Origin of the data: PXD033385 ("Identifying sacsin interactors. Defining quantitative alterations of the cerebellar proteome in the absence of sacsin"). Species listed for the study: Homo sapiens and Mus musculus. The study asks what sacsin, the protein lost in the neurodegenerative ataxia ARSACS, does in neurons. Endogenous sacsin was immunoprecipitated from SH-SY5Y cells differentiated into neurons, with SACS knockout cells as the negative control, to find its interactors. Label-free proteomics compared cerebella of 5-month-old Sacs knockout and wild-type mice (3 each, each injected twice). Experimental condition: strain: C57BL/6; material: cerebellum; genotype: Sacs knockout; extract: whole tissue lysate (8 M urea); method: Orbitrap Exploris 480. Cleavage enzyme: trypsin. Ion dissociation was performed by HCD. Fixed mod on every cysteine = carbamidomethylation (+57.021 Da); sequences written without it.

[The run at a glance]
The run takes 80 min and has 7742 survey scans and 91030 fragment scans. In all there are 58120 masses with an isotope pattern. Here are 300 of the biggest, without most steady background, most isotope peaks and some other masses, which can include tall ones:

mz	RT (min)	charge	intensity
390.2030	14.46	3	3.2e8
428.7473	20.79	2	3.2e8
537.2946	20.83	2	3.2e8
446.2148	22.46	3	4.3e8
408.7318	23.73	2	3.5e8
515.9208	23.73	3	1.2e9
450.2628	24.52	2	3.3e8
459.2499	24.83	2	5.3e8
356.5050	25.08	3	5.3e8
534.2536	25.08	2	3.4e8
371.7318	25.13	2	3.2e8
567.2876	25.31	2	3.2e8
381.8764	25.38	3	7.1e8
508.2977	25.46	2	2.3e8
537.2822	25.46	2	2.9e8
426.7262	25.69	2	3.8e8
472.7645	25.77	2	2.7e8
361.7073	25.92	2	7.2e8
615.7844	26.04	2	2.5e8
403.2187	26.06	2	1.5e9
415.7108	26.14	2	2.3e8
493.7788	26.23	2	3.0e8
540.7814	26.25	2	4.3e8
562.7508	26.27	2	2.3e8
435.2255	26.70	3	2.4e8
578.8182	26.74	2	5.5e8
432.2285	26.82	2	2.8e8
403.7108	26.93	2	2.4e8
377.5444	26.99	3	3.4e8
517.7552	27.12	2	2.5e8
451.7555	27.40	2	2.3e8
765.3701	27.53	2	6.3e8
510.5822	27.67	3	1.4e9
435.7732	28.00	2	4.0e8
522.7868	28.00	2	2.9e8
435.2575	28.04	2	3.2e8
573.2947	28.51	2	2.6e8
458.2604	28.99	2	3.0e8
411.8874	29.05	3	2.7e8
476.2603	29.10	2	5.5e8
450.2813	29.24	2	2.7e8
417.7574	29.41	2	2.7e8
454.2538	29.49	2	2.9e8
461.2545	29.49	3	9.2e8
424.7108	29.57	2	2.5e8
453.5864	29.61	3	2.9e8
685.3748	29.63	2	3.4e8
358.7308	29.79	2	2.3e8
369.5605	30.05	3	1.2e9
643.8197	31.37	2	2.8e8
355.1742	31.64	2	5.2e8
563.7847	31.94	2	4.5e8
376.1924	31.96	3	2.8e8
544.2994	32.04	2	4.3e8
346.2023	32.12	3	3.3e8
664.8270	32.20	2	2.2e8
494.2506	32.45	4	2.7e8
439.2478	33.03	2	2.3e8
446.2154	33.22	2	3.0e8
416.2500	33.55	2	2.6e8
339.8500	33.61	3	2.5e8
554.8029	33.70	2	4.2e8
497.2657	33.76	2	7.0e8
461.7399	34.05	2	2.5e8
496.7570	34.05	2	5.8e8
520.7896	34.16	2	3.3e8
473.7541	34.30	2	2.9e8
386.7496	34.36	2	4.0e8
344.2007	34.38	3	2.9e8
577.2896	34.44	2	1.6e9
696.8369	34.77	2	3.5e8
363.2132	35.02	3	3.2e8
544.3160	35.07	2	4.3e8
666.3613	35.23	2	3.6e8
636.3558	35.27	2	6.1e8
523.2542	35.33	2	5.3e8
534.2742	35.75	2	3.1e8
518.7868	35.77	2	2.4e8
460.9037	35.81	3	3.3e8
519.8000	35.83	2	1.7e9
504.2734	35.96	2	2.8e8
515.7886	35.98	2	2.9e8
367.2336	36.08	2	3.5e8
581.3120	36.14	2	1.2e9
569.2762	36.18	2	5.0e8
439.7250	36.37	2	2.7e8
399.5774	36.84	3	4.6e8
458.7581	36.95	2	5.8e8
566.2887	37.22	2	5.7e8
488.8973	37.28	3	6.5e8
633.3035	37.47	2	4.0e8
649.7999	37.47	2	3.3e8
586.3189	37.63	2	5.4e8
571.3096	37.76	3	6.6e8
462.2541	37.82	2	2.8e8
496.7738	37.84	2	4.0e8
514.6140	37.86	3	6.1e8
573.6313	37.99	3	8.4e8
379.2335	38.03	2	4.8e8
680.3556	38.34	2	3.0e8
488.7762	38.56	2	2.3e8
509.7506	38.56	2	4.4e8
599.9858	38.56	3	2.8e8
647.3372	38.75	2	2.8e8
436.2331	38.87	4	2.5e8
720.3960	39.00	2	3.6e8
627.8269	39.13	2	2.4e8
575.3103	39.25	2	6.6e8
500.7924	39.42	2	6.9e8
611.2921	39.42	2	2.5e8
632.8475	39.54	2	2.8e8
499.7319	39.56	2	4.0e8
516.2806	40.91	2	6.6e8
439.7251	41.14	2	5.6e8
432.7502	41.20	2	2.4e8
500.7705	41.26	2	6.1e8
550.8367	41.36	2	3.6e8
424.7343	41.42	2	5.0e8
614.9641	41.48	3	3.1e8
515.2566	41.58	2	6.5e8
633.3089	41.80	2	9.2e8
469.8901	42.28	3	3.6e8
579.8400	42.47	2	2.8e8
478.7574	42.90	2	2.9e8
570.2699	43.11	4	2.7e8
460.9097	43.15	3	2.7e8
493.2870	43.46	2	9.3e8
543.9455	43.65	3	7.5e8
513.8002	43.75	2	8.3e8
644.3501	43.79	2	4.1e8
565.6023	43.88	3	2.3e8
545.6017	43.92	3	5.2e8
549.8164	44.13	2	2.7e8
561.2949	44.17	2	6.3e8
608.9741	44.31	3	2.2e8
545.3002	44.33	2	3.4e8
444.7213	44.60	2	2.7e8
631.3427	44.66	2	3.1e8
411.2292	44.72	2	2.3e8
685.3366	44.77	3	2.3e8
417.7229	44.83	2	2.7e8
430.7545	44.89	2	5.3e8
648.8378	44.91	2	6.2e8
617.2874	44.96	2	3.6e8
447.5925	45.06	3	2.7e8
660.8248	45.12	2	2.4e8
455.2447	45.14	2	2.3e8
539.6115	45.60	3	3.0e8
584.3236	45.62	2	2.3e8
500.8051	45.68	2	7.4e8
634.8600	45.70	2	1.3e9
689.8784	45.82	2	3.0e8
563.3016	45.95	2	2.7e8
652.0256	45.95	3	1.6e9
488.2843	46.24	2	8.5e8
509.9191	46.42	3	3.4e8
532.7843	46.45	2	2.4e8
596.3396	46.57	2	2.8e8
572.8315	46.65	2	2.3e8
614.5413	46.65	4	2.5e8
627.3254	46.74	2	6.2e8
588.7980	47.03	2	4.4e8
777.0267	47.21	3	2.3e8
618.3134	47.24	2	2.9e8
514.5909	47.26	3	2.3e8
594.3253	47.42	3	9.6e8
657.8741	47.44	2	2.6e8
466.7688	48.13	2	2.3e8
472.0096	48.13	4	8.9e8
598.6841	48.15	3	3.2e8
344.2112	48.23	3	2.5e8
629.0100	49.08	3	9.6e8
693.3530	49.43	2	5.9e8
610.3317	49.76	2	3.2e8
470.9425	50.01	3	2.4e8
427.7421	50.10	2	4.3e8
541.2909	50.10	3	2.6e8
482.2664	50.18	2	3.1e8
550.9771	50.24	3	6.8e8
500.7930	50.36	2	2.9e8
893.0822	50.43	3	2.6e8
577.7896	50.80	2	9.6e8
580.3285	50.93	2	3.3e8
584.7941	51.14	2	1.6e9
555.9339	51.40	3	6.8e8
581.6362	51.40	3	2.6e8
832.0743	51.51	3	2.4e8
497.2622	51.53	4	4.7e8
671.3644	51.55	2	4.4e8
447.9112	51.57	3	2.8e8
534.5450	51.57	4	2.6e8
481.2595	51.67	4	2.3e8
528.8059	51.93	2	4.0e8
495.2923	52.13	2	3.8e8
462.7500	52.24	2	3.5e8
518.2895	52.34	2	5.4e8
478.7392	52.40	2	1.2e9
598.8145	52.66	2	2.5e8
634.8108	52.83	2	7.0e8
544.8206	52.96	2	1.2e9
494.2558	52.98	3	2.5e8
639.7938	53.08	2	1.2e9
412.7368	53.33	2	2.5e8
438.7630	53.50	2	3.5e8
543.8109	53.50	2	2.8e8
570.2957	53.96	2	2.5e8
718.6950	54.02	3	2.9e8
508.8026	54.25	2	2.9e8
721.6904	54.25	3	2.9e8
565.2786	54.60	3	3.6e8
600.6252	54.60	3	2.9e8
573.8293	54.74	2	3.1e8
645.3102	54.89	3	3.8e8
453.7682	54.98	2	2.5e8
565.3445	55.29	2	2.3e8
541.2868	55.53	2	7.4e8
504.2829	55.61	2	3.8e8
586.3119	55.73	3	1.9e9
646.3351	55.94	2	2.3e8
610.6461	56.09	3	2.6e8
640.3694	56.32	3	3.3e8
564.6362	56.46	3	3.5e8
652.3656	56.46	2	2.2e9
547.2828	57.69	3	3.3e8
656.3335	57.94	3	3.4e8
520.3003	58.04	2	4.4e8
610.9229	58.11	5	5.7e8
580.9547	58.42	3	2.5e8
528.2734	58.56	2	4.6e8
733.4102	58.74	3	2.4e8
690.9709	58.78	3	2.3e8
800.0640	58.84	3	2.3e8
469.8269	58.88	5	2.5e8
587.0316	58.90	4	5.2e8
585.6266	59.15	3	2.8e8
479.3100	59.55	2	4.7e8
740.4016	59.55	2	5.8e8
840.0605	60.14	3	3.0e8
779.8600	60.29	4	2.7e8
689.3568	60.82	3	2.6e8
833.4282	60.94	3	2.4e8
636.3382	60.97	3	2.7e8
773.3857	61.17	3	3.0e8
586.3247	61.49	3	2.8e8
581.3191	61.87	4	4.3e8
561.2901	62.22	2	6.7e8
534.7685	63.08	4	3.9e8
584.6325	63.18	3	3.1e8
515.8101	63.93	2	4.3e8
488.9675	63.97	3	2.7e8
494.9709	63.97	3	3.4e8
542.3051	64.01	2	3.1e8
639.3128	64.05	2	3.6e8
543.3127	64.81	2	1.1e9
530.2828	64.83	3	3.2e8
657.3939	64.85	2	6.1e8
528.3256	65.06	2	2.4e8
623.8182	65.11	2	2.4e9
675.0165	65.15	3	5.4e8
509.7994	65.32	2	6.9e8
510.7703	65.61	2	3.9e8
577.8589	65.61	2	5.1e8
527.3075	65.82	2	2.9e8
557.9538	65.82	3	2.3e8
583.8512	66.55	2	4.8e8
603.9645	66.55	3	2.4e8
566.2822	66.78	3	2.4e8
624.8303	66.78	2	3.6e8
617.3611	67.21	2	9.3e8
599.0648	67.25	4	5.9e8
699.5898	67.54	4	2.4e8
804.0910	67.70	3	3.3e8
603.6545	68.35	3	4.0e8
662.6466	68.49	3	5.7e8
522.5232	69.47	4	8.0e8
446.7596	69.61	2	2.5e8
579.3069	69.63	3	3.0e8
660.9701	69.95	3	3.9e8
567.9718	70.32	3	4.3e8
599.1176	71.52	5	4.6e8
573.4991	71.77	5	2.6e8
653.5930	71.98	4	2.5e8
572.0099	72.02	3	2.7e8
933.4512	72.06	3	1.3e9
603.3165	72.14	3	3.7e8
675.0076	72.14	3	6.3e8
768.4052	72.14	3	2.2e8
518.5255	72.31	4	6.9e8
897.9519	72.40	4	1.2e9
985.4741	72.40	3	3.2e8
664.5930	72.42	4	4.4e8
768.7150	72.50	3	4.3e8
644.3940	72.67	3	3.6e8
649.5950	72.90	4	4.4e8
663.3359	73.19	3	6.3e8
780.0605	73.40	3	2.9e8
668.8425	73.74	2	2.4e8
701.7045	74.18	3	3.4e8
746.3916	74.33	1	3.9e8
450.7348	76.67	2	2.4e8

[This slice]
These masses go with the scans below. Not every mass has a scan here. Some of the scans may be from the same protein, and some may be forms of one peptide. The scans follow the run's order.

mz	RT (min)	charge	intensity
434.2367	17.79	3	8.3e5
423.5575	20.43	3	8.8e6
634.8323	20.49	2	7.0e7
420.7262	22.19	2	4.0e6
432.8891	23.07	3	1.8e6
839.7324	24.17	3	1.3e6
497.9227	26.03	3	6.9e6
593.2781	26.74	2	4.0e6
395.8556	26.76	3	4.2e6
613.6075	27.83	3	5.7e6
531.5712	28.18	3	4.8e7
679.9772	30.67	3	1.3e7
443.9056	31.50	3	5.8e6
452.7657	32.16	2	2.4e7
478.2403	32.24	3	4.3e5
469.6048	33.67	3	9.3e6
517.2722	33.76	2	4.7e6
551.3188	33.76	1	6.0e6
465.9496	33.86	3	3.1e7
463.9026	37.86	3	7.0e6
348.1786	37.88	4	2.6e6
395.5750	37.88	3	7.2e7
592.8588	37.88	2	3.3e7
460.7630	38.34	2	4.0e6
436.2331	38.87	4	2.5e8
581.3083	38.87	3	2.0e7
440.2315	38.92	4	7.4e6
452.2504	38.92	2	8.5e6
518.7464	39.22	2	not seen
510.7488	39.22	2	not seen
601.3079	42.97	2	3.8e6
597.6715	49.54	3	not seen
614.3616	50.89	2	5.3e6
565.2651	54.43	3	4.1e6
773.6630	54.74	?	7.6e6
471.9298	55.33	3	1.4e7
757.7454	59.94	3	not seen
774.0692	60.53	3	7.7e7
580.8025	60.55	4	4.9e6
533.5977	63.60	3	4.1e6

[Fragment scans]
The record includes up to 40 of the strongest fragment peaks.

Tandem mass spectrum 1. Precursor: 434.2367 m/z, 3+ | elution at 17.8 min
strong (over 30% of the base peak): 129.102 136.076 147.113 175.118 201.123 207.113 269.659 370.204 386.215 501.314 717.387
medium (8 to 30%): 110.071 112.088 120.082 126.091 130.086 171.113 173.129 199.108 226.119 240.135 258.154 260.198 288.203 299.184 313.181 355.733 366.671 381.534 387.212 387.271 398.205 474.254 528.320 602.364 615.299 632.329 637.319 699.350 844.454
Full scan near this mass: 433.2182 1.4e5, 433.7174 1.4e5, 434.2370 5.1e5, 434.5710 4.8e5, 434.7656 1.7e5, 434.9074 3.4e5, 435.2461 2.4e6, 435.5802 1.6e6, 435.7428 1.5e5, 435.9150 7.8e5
Best candidate: TRQPTDTNVIR
ID confidence: 0.99
Protein: Tetratricopeptide repeat protein 9A (Ttc9, Q3V038)
Fragment matches: 112.09 imm(R-NH3); 175.12 y1; 258.15 b2; 288.20 y2; 386.22 b3; 387.27 y3; 501.31 y4; 602.36 y5; 699.35 b6; 717.39 y6

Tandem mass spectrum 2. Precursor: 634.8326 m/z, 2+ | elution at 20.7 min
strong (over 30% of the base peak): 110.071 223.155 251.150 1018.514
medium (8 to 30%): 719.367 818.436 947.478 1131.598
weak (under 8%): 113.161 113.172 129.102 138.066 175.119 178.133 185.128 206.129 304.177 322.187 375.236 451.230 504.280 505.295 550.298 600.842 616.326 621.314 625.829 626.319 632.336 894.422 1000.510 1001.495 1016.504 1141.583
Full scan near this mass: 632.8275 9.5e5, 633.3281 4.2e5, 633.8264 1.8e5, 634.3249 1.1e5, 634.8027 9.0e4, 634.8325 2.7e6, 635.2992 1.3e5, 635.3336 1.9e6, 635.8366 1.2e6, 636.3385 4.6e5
Best candidate: HIAEVSQEVTR
ID confidence: 0.99
Protein: Syntaxin-binding protein 1 (Stxbp1, O08599)
Fragment matches: 110.07 imm(H); 175.12 y1; 185.13 int. IA; 223.16 a2; 251.15 b2; 304.18 b3-H2O; 322.19 b3; 375.24 y3; 451.23 b4; 504.28 y4; 550.30 b5; 625.83 prec-H2O++; 626.32 prec-NH3++; 632.34 y5; 719.37 y6; 818.44 y7; 947.48 y8; 1000.51 y9-H2O; 1001.50 y9-NH3; 1018.51 y9; 1131.60 y10

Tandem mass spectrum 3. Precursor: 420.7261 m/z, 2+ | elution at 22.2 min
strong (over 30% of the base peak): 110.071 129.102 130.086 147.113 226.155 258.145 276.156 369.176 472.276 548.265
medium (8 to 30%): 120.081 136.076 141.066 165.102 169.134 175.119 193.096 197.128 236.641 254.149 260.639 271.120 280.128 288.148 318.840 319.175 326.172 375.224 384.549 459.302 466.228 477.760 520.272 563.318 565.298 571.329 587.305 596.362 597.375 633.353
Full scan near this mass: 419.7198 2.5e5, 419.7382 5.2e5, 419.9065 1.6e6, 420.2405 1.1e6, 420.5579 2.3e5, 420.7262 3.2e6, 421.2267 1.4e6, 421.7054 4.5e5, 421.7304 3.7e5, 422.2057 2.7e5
Best candidate: GT[Dehydrated]LDPVEK
ID confidence: 0.85
Protein: Heat shock cognate 71 kDa protein (Hspa8, P63017)
Fragment matches: 129.10 y1-H2O; 130.09 y1-NH3; 141.07 b2; 147.11 y1; 169.13 int. T[Dehydrated]L-CO; 197.13 int. T[Dehydrated]L; 226.16 a3; 236.64 y4++; 254.15 b3; 258.15 y2-H2O; 276.16 y2; 326.17 int. LDP; 369.18 b4; 375.22 y3; 466.23 b5; 472.28 y4; 565.30 b6; 587.31 y5

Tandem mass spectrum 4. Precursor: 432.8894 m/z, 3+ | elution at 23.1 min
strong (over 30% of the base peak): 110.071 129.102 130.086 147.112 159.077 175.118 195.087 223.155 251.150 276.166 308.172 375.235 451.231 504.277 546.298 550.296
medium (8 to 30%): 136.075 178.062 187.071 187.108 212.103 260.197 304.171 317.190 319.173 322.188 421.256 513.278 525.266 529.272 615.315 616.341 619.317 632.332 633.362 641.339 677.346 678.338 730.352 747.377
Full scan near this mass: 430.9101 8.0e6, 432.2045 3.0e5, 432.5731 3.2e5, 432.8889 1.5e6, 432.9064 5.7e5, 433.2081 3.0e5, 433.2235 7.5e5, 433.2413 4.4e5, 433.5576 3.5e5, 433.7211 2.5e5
Best candidate: no reliable match

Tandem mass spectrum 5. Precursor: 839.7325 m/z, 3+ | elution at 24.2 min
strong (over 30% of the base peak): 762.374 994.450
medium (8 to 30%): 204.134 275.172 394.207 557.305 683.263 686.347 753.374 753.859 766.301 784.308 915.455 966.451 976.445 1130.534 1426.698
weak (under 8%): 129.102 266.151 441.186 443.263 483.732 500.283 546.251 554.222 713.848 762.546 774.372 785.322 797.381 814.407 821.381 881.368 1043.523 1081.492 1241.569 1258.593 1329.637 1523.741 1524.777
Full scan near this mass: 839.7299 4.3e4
Best candidate: TEGHEETPLPPAQSQTQEGGPAAGK
ID confidence: 0.99
Protein: Microtubule-associated protein 6 (Map6, Q7TSJ2)
Fragment matches: 129.10 y1-H2O; 204.13 y2; 266.15 int. PPA; 275.17 y3; 394.21 int. PPAQ; 441.19 b8++; 443.26 y5; 500.28 y6; 546.25 b10++; 554.22 b5; 557.31 y7; 683.26 b6; 686.35 y8; 713.85 y15++; 753.37 y16-H2O++; 753.86 y16-NH3++; 762.37 y16++; 766.30 b7-H2O; 784.31 b7; 797.38 y9-NH3; 814.41 y9; 881.37 b8; 915.46 y10; 966.45 a9; 976.45 b9-H2O; 994.45 b9; 1043.52 y11; 1130.53 y12; 1241.57 b12-H2O; 1258.59 y13; 1329.64 y14; 1426.70 y15; 1523.74 y16

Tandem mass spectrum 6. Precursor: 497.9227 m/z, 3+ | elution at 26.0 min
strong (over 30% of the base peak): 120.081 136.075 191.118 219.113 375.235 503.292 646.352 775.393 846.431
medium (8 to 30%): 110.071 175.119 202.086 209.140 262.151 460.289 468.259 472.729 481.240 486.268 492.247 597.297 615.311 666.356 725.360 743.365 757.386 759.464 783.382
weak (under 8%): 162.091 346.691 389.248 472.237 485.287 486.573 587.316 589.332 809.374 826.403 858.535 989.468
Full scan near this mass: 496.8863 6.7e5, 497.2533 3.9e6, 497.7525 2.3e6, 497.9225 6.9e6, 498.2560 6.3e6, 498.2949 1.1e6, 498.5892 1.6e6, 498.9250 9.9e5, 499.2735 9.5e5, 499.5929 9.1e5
Best candidate: no confident match

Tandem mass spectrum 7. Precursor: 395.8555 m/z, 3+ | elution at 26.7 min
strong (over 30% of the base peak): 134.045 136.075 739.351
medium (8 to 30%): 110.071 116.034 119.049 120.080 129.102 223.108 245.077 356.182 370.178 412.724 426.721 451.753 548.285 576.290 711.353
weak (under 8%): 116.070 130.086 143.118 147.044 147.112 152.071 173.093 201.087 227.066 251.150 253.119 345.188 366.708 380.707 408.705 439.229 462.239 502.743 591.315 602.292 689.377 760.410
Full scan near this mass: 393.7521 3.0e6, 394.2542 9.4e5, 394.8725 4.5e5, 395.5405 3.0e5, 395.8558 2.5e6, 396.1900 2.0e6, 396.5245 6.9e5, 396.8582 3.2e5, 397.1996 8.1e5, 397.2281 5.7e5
Best candidate: YSTHLHLAED
ID confidence: 0.99
Protein: Syntaxin-binding protein 1 (Stxbp1, O08599)
Fragment matches: 110.07 imm(H); 116.03 y1-H2O; 134.05 y1; 136.08 imm(Y); 173.09 int. AE-CO; 201.09 int. AE; 223.11 a2; 245.08 y2-H2O; 251.15 int. HL; 370.18 b6++; 408.71 y7-H2O++; 426.72 b7++; 439.23 int. STHL; 462.24 b8++; 502.74 y9-H2O++; 602.29 b5; 711.35 a6; 739.35 b6

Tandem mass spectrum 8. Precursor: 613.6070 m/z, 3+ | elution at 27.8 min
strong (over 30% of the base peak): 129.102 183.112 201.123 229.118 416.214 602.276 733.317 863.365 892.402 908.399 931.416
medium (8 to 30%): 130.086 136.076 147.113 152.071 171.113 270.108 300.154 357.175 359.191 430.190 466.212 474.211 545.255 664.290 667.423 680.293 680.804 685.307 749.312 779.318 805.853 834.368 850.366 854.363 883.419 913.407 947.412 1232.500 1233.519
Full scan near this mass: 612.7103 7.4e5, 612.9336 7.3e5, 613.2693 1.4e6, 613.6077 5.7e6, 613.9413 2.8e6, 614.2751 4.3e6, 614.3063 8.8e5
Best candidate: LDAYKADDPTM[Oxidation]GEGPDK
ID confidence: 0.99
Protein: Syntaxin-binding protein 1 (Stxbp1, O08599)
Fragment matches: 129.10 y1-H2O; 130.09 y1-NH3; 136.08 imm(Y); 147.11 y1; 201.12 a2; 229.12 b2; 270.11 int. GPD; 300.15 b3; 359.19 y3; 416.21 y4; 430.19 int. KADD; 474.21 y9++; 545.26 y5; 602.28 y6; 680.29 y13-NH3++; 749.31 y7; 805.85 y15++; 850.37 y8; 854.36 y16-H2O++; 863.37 y16++; 883.42 y9-CH4SO; 892.40 b8; 947.41 y9

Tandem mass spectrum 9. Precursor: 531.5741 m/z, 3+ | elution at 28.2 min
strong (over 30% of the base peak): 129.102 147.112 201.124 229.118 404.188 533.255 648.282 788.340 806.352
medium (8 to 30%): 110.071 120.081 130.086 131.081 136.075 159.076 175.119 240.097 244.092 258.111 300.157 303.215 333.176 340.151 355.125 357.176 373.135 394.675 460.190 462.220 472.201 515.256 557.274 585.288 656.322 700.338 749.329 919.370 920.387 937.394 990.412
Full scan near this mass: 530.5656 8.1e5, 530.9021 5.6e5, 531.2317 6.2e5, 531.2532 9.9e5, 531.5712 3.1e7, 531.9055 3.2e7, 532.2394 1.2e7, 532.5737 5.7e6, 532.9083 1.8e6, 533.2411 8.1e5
Best candidate: VEQDLAMGTDAEGEK
ID confidence: 0.99
Protein: Syntaxin-binding protein 1 (Stxbp1, O08599)
Fragment matches: 129.10 y1-H2O; 130.09 y1-NH3; 131.08 int. GT-CO; 147.11 y1; 159.08 int. GT; 201.12 a2; 229.12 b2; 244.09 int. QD; 300.16 int. DLA; 333.18 y3; 340.15 b3-NH3; 355.13 int. EQD-H2O; 357.18 b3; 373.14 int. EQD; 394.68 y8-H2O++; 460.19 y9-H2O++; 462.22 y4; 472.20 b4; 533.26 y5; 585.29 b5; 648.28 y6; 656.32 b6; 749.33 y7; 788.34 y8-H2O; 806.35 y8; 937.39 y9; 990.41 y10-H2O

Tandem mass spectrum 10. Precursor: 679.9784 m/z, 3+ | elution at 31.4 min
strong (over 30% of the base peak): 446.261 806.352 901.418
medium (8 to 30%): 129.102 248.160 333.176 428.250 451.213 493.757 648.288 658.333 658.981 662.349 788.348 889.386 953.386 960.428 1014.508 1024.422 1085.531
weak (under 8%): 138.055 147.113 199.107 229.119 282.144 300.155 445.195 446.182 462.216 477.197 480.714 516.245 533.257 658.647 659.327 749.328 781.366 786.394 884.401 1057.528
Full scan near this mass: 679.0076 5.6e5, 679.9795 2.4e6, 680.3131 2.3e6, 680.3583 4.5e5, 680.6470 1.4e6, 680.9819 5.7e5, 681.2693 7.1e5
Compared with scan 9, this peptide measures about 445.21 Da heavier. The peaks in common include that scan's y1, y3, y4, y5, y6, y7 and y8.
Best candidate: LCRVEQDLAM[Oxidation]GTDAEGEK
ID confidence: 0.99
Protein: Syntaxin-binding protein 1 (Stxbp1, O08599)
Fragment matches: 129.10 y1-H2O; 147.11 y1; 229.12 int. VE; 300.16 int. DLA; 333.18 y3; 445.20 y4-NH3; 451.21 b7++; 462.22 y4; 477.20 y9++; 533.26 y5; 648.29 y6; 658.33 b5; 658.65 prec-CH4SO+++; 658.98 prec-CH4SO+++ iso1; 749.33 y7; 786.39 b6; 788.35 y8-H2O; 806.35 y8; 889.39 y9-CH4SO; 901.42 b7; 953.39 y9; 960.43 y10-CH4SO; 1014.51 b8; 1024.42 y10; 1085.53 b9

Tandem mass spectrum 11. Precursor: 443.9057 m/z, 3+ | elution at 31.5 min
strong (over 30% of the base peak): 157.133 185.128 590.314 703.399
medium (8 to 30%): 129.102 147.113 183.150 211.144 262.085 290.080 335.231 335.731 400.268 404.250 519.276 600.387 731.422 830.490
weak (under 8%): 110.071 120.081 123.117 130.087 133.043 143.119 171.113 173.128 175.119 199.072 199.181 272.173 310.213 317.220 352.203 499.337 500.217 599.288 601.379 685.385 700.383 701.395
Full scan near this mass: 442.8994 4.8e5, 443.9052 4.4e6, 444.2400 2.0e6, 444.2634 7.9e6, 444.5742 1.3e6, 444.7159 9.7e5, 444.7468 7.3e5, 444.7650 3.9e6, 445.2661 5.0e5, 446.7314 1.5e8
Best candidate: CEPIVMTVPRK
ID confidence: 0.99
Protein: Coronin-1B (Coro1b, Q9WUM3)
Fragment matches: 129.10 y1-H2O; 130.09 y1-NH3; 133.04 a1; 147.11 y1; 262.09 a2; 290.08 b2; 310.21 int. PIV; 400.27 y3; 499.34 y4; 500.22 b4; 599.29 b5; 600.39 y5; 731.42 y6; 830.49 y7
Further peaks fit a co-eluting peptide: ALIADSGLK/2 at m/z 444.26, with 185.13 b2; 317.22 y3; 404.25 y4; 519.28 y5; 590.31 y6; 703.40 y7

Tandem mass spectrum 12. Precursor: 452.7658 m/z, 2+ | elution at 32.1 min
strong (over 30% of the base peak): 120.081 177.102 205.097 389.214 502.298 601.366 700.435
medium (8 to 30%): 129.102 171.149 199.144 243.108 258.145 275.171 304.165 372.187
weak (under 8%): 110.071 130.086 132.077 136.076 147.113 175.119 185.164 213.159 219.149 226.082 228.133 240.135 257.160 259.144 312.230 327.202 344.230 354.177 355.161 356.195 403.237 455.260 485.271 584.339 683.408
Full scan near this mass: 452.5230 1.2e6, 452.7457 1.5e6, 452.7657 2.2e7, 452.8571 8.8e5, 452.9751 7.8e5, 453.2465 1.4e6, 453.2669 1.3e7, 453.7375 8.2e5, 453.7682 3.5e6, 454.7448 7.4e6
Best candidate: GFVVINQK
ID confidence: 0.99
Protein: T-complex protein 1 subunit zeta (Cct6a, P80317) (or a close relative)
Fragment matches: 120.08 imm(F); 129.10 y1-H2O; 130.09 y1-NH3; 147.11 y1; 171.15 int. VV-CO; 177.10 a2; 185.16 int. VI-CO; 199.14 int. VV; 205.10 b2; 213.16 int. VI; 228.13 int. IN; 243.11 int. NQ; 257.16 y2-H2O; 258.15 y2-NH3; 275.17 y2; 304.17 b3; 312.23 int. VVI; 327.20 int. VIN; 356.20 int. INQ; 372.19 y3-NH3; 389.21 y3; 403.24 b4; 455.26 int. VINQ; 485.27 y4-NH3; 502.30 y4; 584.34 y5-NH3; 601.37 y5; 683.41 y6-NH3; 700.44 y6

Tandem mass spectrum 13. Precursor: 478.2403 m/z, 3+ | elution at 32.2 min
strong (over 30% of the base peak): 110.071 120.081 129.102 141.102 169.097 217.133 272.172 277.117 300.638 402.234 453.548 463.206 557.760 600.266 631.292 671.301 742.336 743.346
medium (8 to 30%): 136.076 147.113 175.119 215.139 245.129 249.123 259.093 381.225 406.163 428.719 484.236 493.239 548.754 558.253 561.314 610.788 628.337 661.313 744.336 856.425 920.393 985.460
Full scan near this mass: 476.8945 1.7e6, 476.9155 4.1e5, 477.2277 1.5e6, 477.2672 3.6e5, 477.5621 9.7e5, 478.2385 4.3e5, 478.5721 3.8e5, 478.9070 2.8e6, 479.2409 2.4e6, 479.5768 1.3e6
Best candidate: LEELKDGAEWSR
ID confidence: 0.90
Protein: Brefeldin A-inhibited guanine nucleotide-exchange protein 3 (ARFGEF3, Q5TH69, Homo sapiens)
Fragment matches: 175.12 y1; 215.14 a2; 245.13 y2-NH3; 428.72 b8++; 484.24 b9-H2O++; 493.24 b9++; 631.29 y5-NH3; 856.43 b8
Further peaks fit a co-eluting peptide: APFEEIAAHCGAR/3 at m/z 476.89, with 169.10 b2; 463.21 y4; 600.27 y5; 671.30 y6; 742.34 y7

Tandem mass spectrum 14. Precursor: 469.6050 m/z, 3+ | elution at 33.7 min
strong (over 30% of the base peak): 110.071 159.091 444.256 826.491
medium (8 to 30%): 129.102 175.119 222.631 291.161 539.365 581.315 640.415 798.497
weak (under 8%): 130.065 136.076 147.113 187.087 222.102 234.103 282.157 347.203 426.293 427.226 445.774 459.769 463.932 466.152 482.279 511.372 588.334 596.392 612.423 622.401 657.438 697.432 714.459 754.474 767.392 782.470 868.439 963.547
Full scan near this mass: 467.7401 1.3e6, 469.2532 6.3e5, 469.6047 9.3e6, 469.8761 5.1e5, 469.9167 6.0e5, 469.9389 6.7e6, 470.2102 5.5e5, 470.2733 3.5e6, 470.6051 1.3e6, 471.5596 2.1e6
Best candidate: RVGIITWHPTAR
ID confidence: 0.99
Protein: Coronin-1B (Coro1b, Q9WUM3)
Fragment matches: 110.07 imm(H); 159.09 imm(W); 175.12 y1; 222.63 y4++; 282.16 y5-H2O++; 291.16 y5++; 347.20 y3; 427.23 y4-NH3; 444.26 y4; 463.93 prec-NH3+++; 482.28 b8++; 511.37 a5; 539.37 b5; 581.32 y5; 622.40 b6-H2O; 640.42 b6; 767.39 y6; 798.50 a7; 826.49 b7; 868.44 y7; 963.55 b8

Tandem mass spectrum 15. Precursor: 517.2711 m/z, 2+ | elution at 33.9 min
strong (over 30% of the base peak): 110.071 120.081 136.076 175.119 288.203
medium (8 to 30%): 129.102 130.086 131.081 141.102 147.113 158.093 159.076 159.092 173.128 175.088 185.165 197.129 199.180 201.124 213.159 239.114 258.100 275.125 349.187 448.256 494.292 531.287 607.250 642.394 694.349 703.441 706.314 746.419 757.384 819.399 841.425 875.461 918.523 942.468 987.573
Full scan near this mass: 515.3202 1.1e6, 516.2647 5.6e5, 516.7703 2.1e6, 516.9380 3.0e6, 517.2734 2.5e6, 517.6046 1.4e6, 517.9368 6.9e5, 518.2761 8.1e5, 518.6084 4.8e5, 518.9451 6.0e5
Best candidate: ASENAIVW[Oxidation]K
ID confidence: 0.90
Protein: AP-2 complex subunit mu (Ap2m1, P84091)
Fragment matches: 129.10 y1-H2O; 130.09 y1-NH3; 131.08 a2; 147.11 y1; 159.08 b2; 159.09 imm(W); 349.19 y2; 448.26 y3; 746.42 y6; 875.46 y7

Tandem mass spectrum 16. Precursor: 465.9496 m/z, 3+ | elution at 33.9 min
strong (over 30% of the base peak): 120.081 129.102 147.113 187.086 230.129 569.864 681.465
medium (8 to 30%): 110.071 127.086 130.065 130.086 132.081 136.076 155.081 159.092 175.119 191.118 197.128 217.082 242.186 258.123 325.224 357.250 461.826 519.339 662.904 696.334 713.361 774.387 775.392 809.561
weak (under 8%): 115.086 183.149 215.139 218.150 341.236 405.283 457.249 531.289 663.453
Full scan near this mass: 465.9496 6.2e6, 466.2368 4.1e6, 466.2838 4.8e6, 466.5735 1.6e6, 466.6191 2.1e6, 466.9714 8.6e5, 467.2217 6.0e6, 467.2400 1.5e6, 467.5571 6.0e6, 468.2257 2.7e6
Best candidate: AWTDIKPVKPIK
ID confidence: 0.99
Protein: Microtubule-associated protein 6 (Map6, Q7TSJ2)
Fragment matches: 129.10 y1-H2O; 130.09 y1-NH3; 147.11 y1; 159.09 imm(W); 197.13 int. PV; 217.08 int. TD; 230.13 a2; 242.19 y2-H2O; 258.12 b2; 325.22 int. KPV; 341.24 y6++; 357.25 y3; 405.28 y7++; 461.83 y8++; 519.34 y9++; 569.86 y10++; 662.90 y11++; 681.47 y6; 809.56 y7

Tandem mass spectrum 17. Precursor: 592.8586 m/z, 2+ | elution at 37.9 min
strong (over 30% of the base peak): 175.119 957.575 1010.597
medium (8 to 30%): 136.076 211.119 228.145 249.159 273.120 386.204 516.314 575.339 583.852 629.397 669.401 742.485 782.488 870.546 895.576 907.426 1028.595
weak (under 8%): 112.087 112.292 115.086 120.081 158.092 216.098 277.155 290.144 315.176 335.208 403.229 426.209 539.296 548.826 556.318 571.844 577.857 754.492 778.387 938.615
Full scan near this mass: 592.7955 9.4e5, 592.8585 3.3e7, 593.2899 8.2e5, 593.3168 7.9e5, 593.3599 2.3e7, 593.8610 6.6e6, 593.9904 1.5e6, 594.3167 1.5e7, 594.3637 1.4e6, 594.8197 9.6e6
Best candidate: ARSQLLILDR
ID confidence: 0.99
Protein: Syntaxin-binding protein 1 (Stxbp1, O08599)
Fragment matches: 112.09 imm(R-NH3); 158.09 y1-NH3; 175.12 y1; 211.12 b2-NH3; 216.10 int. SQ; 228.15 b2; 273.12 y2-NH3; 290.14 y2; 315.18 b3; 335.21 b6++; 386.20 y3-NH3; 403.23 y3; 426.21 b4-NH3; 516.31 y4; 539.30 b5-NH3; 548.83 y9-NH3++; 556.32 b5; 583.85 prec-H2O++; 629.40 y5; 669.40 b6; 742.49 y6; 754.49 a7; 782.49 b7; 870.55 y7; 895.58 b8; 957.58 y8; 1010.60 b9

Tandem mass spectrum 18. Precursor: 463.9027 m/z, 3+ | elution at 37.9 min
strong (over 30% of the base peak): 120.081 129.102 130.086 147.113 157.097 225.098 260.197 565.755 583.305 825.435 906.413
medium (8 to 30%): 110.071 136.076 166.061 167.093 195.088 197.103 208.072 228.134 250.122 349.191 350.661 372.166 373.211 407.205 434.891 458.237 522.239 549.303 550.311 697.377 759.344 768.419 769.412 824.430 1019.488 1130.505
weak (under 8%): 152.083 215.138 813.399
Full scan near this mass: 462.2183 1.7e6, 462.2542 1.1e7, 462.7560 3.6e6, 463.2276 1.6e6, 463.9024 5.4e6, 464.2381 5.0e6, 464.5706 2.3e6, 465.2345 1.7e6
Best candidate: SHFGRDLMADLK
ID confidence: 0.99
Protein: Annexin A6 (Anxa6, P14824)
Fragment matches: 110.07 imm(H); 120.08 imm(F); 129.10 y1-H2O; 130.09 y1-NH3; 147.11 y1; 197.10 a2; 225.10 b2; 260.20 y2; 350.66 b6++; 372.17 b3; 407.21 b7++; 434.89 y11+++; 565.76 b10++; 583.31 y10++; 813.40 b7; 1130.51 b10

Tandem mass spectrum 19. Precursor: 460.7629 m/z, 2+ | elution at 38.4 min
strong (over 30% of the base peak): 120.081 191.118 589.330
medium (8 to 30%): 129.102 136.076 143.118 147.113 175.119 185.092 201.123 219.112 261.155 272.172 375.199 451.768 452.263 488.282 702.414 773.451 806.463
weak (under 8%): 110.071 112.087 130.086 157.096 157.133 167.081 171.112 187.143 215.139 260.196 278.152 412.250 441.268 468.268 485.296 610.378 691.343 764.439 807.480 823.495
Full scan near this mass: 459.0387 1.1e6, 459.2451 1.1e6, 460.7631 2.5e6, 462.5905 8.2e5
Best candidate: FAITLNNK
ID confidence: 0.99
Protein: F-box only protein 7 (Fbxo7, Q3U7U3)
Fragment matches: 120.08 imm(F); 129.10 y1-H2O; 130.09 y1-NH3; 147.11 y1; 187.14 int. IT-CO; 191.12 a2; 215.14 int. IT; 219.11 b2; 261.16 y2; 375.20 y3; 488.28 y4; 589.33 y5; 702.41 y6; 773.45 y7

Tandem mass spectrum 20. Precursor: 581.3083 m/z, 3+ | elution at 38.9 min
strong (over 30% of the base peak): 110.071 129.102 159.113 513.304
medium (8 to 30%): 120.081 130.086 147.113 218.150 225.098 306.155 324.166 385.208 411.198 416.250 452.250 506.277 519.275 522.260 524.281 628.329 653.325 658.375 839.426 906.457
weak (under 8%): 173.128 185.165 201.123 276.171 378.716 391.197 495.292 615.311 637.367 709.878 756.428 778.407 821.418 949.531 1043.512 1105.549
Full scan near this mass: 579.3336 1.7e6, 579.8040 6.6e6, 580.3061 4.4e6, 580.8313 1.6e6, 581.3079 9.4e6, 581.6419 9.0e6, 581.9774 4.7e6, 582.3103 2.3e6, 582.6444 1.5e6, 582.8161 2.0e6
Best candidate: SVHSLISDFKDPPTAK
ID confidence: 0.99
Protein: Syntaxin-binding protein 1 (Stxbp1, O08599)
Fragment matches: 110.07 imm(H); 120.08 imm(F); 129.10 y1-H2O; 130.09 y1-NH3; 147.11 y1; 159.11 a2; 201.12 y2-NH3; 218.15 y2; 225.10 int. HS; 276.17 int. FK; 306.16 b3-H2O; 324.17 b3; 378.72 y7++; 391.20 int. DFK; 411.20 b4; 416.25 y4; 452.25 y8++; 495.29 y5-H2O; 506.28 b5-H2O; 513.30 y5; 519.28 y14+++; 524.28 b5; 615.31 b11++; 628.33 y6; 637.37 b6; 709.88 y13++; 756.43 y7; 778.41 y14++; 821.42 b8-H2O; 839.43 b8; 1105.55 y10

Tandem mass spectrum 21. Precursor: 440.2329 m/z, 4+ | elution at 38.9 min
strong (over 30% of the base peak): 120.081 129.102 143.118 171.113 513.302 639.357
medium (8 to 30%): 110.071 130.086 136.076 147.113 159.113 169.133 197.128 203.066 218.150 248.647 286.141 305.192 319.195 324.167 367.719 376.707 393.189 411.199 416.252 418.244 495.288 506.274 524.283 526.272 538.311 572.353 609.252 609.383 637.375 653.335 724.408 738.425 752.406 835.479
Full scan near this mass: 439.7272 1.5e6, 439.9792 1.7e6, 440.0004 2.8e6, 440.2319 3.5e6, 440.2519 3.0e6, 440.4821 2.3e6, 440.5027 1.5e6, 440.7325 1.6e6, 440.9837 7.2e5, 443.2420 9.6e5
Best candidate: unassigned

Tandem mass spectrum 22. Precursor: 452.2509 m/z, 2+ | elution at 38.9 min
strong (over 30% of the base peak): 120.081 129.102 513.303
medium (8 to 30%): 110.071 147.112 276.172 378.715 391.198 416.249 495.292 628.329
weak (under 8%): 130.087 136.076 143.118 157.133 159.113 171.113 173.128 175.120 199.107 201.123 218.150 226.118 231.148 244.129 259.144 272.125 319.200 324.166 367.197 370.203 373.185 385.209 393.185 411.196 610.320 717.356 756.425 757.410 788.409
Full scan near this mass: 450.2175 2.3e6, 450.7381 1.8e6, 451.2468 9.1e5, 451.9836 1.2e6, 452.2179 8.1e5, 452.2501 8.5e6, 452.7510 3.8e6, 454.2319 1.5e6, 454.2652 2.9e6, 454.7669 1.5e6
Relative to scan 20, this peptide measures about 838.42 Da lighter. The peaks in common include that scan's y1, y2, y4, y5, y6, y7 and y7++.
Best candidate: FKDPPTAK
ID confidence: 0.99
Protein: Syntaxin-binding protein 1 (Stxbp1, O08599)
Fragment matches: 120.08 imm(F); 129.10 y1-H2O; 130.09 y1-NH3; 147.11 y1; 171.11 int. PT-CO; 199.11 int. PT; 201.12 y2-NH3; 218.15 y2; 244.13 int. KD; 259.14 b2-NH3; 276.17 b2; 319.20 y3; 367.20 int. PPTA; 370.20 y7-NH3++; 373.19 b3-H2O; 378.72 y7++; 391.20 b3; 416.25 y4; 495.29 y5-H2O; 513.30 y5; 610.32 y6-H2O; 628.33 y6; 756.43 y7

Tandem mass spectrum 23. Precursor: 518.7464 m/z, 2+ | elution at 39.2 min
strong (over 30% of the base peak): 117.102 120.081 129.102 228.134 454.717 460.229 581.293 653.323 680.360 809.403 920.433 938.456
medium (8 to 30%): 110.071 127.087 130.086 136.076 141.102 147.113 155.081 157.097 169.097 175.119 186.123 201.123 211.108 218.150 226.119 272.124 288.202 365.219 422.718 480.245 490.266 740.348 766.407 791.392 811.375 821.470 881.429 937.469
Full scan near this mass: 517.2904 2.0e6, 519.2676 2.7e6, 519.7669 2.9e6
Best candidate: AGPAW[Dioxidation]M[Oxidation]VTR
ID confidence: 0.40
Protein: Microtubule-associated protein 6 (Map6, Q7TSJ2), if the peptide is right
Fragment matches: 175.12 y1; 226.12 b3; 422.72 y7-CH4SO++; 454.72 y7++; 740.35 y5; 811.38 y6

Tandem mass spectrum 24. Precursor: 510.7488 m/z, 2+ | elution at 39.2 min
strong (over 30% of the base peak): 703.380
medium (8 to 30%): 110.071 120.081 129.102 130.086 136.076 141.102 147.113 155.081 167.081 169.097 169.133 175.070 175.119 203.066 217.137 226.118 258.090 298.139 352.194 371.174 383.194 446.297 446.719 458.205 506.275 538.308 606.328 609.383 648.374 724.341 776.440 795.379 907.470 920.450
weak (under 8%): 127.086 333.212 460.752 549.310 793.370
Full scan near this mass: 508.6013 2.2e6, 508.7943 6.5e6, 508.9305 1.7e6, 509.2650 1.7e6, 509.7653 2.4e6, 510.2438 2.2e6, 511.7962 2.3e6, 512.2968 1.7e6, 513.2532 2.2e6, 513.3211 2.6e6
Best candidate: AGPAW[Dioxidation]MVTR
ID confidence: 0.40
Protein: Microtubule-associated protein 6 (Map6, Q7TSJ2), if the peptide is right
Fragment matches: 175.12 y1; 226.12 b3; 446.72 y7++; 506.28 y4; 724.34 y5; 795.38 y6

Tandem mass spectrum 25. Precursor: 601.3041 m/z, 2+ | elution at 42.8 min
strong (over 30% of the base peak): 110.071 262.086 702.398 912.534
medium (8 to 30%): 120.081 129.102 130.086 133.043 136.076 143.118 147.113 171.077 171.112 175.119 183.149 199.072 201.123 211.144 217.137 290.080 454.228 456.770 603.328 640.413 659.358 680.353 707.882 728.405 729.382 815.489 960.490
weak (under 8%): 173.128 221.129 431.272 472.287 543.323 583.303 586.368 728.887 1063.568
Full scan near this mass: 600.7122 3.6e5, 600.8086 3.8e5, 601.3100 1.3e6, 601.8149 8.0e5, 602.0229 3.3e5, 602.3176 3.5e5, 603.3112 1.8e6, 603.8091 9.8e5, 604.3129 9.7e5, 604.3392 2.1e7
Relative to scan 11, the neutral mass is about 128.10 Da lighter. Recurring here: that scan's b2. Moved by the same mass: scan 11's y5 to 472.29 (y4 here), y6 to 603.33 (y5 here), y7 to 702.40 (y6 here).
Best candidate: CEPIVMTVPR
ID confidence: 0.99
Protein: Coronin-1B (Coro1b, Q9WUM3)
Fragment matches: 133.04 a1; 173.13 int. TV-CO; 175.12 y1; 183.15 int. PI-CO; 201.12 int. TV; 211.14 int. PI; 262.09 a2; 290.08 b2; 456.77 y8++; 472.29 y4; 603.33 y5; 702.40 y6; 912.53 y8

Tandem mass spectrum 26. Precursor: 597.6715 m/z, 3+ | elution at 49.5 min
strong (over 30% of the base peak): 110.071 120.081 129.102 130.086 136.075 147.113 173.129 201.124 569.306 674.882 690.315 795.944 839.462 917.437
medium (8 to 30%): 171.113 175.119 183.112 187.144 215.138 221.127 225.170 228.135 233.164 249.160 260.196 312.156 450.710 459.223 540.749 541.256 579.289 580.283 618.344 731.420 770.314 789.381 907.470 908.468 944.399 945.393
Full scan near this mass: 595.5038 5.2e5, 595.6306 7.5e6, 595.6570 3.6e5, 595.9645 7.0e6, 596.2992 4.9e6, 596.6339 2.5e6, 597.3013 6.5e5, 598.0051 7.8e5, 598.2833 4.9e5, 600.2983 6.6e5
Best candidate: LSEIIAARGDYIQTLK
ID confidence: 0.90
Protein: Protein tweety homolog 2 (Ttyh2, Q3TH73)
Fragment matches: 129.10 y1-H2O; 130.09 y1-NH3; 136.08 imm(Y); 147.11 y1; 173.13 a2; 183.11 b2-H2O; 187.14 int. TL-CO; 201.12 b2; 215.14 int. TL; 260.20 y2; 312.16 b3-H2O; 618.34 y11++; 674.88 y12++; 731.42 y13++; 795.94 y14++; 839.46 y15++

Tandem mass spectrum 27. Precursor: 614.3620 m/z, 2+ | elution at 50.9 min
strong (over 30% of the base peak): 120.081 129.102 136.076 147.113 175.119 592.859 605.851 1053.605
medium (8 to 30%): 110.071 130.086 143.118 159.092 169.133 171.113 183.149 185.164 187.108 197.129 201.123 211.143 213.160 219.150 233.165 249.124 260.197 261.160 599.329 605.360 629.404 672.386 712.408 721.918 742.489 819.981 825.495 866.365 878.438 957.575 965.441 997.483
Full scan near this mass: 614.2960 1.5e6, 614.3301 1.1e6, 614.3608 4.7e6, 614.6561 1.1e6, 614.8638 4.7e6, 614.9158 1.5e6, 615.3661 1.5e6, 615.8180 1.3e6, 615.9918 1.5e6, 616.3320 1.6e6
Best candidate: [Carbamyl]-ARSQLLILDR
ID confidence: 0.45
Protein: Syntaxin-binding protein 1 (Stxbp1, O08599), if the peptide is right
Fragment matches: 175.12 y1; 599.33 b5; 605.36 prec-H2O++; 605.85 prec-NH3++; 629.40 y5; 712.41 b6; 742.49 y6; 825.50 b7; 957.58 y8; 1053.61 b9

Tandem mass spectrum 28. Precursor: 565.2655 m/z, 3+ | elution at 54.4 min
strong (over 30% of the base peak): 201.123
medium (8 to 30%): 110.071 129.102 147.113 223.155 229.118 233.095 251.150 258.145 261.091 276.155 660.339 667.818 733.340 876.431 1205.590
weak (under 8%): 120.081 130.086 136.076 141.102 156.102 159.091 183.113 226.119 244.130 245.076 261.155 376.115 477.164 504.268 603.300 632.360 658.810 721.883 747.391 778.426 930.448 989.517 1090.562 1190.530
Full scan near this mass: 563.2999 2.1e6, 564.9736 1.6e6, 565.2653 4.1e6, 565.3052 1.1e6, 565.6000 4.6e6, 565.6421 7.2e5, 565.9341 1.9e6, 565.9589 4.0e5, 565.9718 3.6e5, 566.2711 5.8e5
Best candidate: DIMEDTIEDKLDT[Formyl]K
ID confidence: 0.90
Protein: Syntaxin-binding protein 1 (Stxbp1, O08599)
Fragment matches: 129.10 y1-H2O; 130.09 y1-NH3; 147.11 y1; 201.12 a2; 229.12 b2; 233.10 int. ME-CO; 244.13 int. DK; 245.08 int. ED; 258.15 y2-H2O; 261.09 int. ME; 276.16 y2; 376.12 int. MED; 477.16 int. MEDT; 504.27 y4; 603.30 y10++; 632.36 y5; 658.81 y11-H2O++; 667.82 y11++; 733.34 y12++; 747.39 y6; 876.43 y7; 989.52 y8; 1090.56 y9; 1190.53 b10; 1205.59 y10

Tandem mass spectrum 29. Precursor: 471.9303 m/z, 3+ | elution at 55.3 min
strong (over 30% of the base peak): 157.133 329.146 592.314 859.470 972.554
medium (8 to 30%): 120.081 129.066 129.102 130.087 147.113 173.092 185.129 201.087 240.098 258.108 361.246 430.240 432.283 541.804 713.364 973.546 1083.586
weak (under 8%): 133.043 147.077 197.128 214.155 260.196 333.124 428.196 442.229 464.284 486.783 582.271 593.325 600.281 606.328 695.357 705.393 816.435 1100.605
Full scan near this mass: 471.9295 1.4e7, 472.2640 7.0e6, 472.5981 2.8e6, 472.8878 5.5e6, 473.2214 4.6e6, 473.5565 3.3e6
Best candidate: LAEQIAT[Dehydrated]LCATLK
ID confidence: 0.90
Protein: Syntaxin-binding protein 1 (Stxbp1, O08599)
Fragment matches: 129.10 y1-H2O; 130.09 y1-NH3; 133.04 imm(C(cam)); 147.11 y1; 157.13 a2; 173.09 int. AT; 185.13 b2; 197.13 int. T[Dehydrated]L; 201.09 int. AE; 240.10 int. EQ-H2O; 258.11 int. EQ; 260.20 y2; 329.15 int. AEQ; 333.12 int. CAT; 361.25 y3; 428.20 int. AT[Dehydrated]LC; 430.24 y8++; 432.28 y4; 442.23 b4; 486.78 y9++; 541.80 y10-H2O++; 592.31 y5; 606.33 y11-H2O++; 705.39 y6; 859.47 y8; 972.55 y9; 1083.59 y10-NH3; 1100.61 y10

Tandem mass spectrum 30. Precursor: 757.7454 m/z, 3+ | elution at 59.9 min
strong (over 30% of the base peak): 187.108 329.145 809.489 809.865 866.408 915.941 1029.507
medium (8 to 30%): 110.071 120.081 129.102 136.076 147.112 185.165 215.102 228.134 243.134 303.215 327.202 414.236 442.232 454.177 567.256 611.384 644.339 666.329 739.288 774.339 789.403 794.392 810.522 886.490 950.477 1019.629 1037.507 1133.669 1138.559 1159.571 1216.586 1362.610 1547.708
Best candidate: IEVRIPTPLNTSGVQVICM[Oxidation]K
ID confidence: 0.99
Protein: AP-2 complex subunit mu (Ap2m1, P84091)
Fragment matches: 129.10 y1-H2O; 147.11 y1; 243.13 b2; 327.20 int. VQV; 454.18 y3; 567.26 y4; 611.38 b5; 666.33 y5; 794.39 y6; 809.49 b7; 950.48 y8; 1019.63 b9; 1037.51 y9; 1133.67 b10; 1138.56 y10

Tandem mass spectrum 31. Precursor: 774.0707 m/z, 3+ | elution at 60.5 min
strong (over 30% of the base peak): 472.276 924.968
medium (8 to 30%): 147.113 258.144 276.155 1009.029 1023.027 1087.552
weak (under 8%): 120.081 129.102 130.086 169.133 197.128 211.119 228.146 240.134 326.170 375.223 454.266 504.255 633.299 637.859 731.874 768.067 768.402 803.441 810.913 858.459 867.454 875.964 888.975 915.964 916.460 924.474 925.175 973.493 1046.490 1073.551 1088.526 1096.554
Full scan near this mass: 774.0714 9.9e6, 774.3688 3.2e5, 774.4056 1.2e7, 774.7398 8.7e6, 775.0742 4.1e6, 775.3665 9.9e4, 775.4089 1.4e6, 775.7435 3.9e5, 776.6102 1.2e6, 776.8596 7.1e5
Relative to scan 3, this peptide measures about 1479.75 Da heavier. The peaks in common include scan 3's y1, y2, y3 and y4.
Best candidate: ARFEELNADLFRGTLDPVEK
ID confidence: 0.99
Protein: Heat shock cognate 71 kDa protein (Hspa8, P63017)
Fragment matches: 120.08 imm(F); 129.10 y1-H2O; 130.09 y1-NH3; 147.11 y1; 169.13 int. PV-CO; 197.13 int. PV; 211.12 b2-NH3; 228.15 b2; 258.14 y2-H2O; 276.16 y2; 326.17 int. LDP; 375.22 y3; 454.27 y4-H2O; 472.28 y4; 504.26 b4; 633.30 b5; 637.86 y11++; 731.87 b12++; 768.07 prec-H2O+++; 768.40 prec-NH3+++; 810.91 b14++; 858.46 y8; 867.45 b15++; 915.96 b16-H2O++; 916.46 b16-NH3++; 924.97 b16++; 973.49 b17++; 1023.03 b18++; 1046.49 b9; 1087.55 b19++

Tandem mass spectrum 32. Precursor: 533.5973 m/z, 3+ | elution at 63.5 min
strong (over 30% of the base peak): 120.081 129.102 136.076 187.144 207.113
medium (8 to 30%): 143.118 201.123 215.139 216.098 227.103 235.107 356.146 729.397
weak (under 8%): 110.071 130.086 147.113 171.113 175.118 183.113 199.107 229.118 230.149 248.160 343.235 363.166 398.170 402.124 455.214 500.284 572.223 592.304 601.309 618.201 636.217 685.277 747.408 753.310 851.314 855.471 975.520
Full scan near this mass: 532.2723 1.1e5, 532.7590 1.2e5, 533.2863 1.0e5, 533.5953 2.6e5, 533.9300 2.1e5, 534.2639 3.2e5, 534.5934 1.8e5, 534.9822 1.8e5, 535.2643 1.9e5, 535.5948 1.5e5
Best candidate: SFYPEEVS[Dehydrated]SMVLTK
ID confidence: 0.30
Other possibilities: SFYPEEVSS[Dehydrated]MVLTK, 0.30; SFYPEEVSSMVLT[Dehydrated]K, 0.20
The peaks do not settle the modification site.
Protein: Heat shock cognate 71 kDa protein (Hspa8, P63017), if the peptide is right
Fragment matches under the best match: 120.08 imm(F); 129.10 y1-H2O; 130.09 y1-NH3; 136.08 imm(Y); 147.11 y1; 207.11 a2; 230.15 y2-H2O; 235.11 b2; 248.16 y2; 343.24 y3-H2O; 356.15 int. PEE; 398.17 b3; 455.21 int. PEEV; 592.30 y11-H2O++; 601.31 y11++; 729.40 y7-H2O; 747.41 y7; 753.31 b6; 975.52 y9

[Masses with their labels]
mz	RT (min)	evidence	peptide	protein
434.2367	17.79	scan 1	TRQPTDTNVIR	Ttc9
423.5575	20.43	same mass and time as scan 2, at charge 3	HIAEVSQEVTR	Stxbp1
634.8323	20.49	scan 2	HIAEVSQEVTR	Stxbp1
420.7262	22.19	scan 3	GT[Dehydrated]LDPVEK	Hspa8
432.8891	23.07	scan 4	unknown	-
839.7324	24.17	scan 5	TEGHEETPLPPAQSQTQEGGPAAGK	Map6
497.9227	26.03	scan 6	unknown	-
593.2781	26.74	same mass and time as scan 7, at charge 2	YSTHLHLAED	Stxbp1
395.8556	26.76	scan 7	YSTHLHLAED	Stxbp1
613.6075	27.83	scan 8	LDAYKADDPTM[Oxidation]GEGPDK	Stxbp1
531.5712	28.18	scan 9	VEQDLAMGTDAEGEK	Stxbp1
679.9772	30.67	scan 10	LCRVEQDLAM[Oxidation]GTDAEGEK	Stxbp1
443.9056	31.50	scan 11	CEPIVMTVPRK	Coro1b
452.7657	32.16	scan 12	GFVVINQK	Cct6a (or a close relative)
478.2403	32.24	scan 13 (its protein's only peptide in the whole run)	LEELKDGAEWSR	ARFGEF3 (rests on one peptide)
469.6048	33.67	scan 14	RVGIITWHPTAR	Coro1b
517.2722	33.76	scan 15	ASENAIVW[Oxidation]K	Ap2m1
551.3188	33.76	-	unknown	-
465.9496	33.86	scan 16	AWTDIKPVKPIK	Map6
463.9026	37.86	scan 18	SHFGRDLMADLK	Anxa6
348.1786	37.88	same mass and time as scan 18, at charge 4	SHFGRDLMADLK	Anxa6
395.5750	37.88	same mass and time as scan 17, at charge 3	ARSQLLILDR	Stxbp1
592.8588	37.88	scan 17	ARSQLLILDR	Stxbp1
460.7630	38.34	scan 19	FAITLNNK	Fbxo7
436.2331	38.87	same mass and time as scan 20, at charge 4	SVHSLISDFKDPPTAK	Stxbp1
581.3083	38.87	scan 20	SVHSLISDFKDPPTAK	Stxbp1
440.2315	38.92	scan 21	unknown	-
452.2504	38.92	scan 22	FKDPPTAK	Stxbp1
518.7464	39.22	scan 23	AGPAW[Dioxidation]M[Oxidation]VTR (only a guess)	Map6, if the peptide is right
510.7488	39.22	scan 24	AGPAW[Dioxidation]MVTR (only a guess)	Map6, if the peptide is right
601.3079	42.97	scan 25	CEPIVMTVPR	Coro1b
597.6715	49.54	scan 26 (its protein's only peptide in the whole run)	LSEIIAARGDYIQTLK	Ttyh2 (rests on one peptide)
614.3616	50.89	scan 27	[Carbamyl]-ARSQLLILDR (only a guess)	Stxbp1, if the peptide is right
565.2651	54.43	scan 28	DIMEDTIEDKLDT[Formyl]K	Stxbp1
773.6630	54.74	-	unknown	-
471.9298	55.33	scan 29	LAEQIAT[Dehydrated]LCATLK	Stxbp1
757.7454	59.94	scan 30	IEVRIPTPLNTSGVQVICM[Oxidation]K	Ap2m1
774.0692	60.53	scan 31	ARFEELNADLFRGTLDPVEK	Hspa8
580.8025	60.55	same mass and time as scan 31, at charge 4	ARFEELNADLFRGTLDPVEK	Hspa8
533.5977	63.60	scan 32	SFYPEEVS[Dehydrated]SMVLTK (only a guess)	Hspa8, if the peptide is right

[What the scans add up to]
- Scans 2, 7, 8, 9, 10, 17, 20, 22, 28 and 29: 10 peptides of Syntaxin-binding protein 1 (Stxbp1, O08599). These scans cover residues 83-98, 172-184, 209-235, 295-305, 344-353, 365-382 and 484-497 of its 594 residues. Scan 27 may belong here too.
- Scans 3 and 31: 2 peptides of Heat shock cognate 71 kDa protein (Hspa8, P63017). These scans cover residues 300-319 of its 646 residues. Scan 32 may belong here too.
- Scans 5 and 16: 2 peptides of Microtubule-associated protein 6 (Map6, Q7TSJ2). These scans cover residues 340-364 and 436-447 of its 906 residues. Scans 23 and 24 may belong here too.
- Scans 11, 14 and 25: 3 peptides of Coronin-1B (Coro1b, Q9WUM3). These scans cover residues 134-145 and 345-355 of its 484 residues.
- Scans 15 and 30: 2 peptides of AP-2 complex subunit mu (Ap2m1, P84091). These scans cover residues 320-339 and 346-354 of its 435 residues.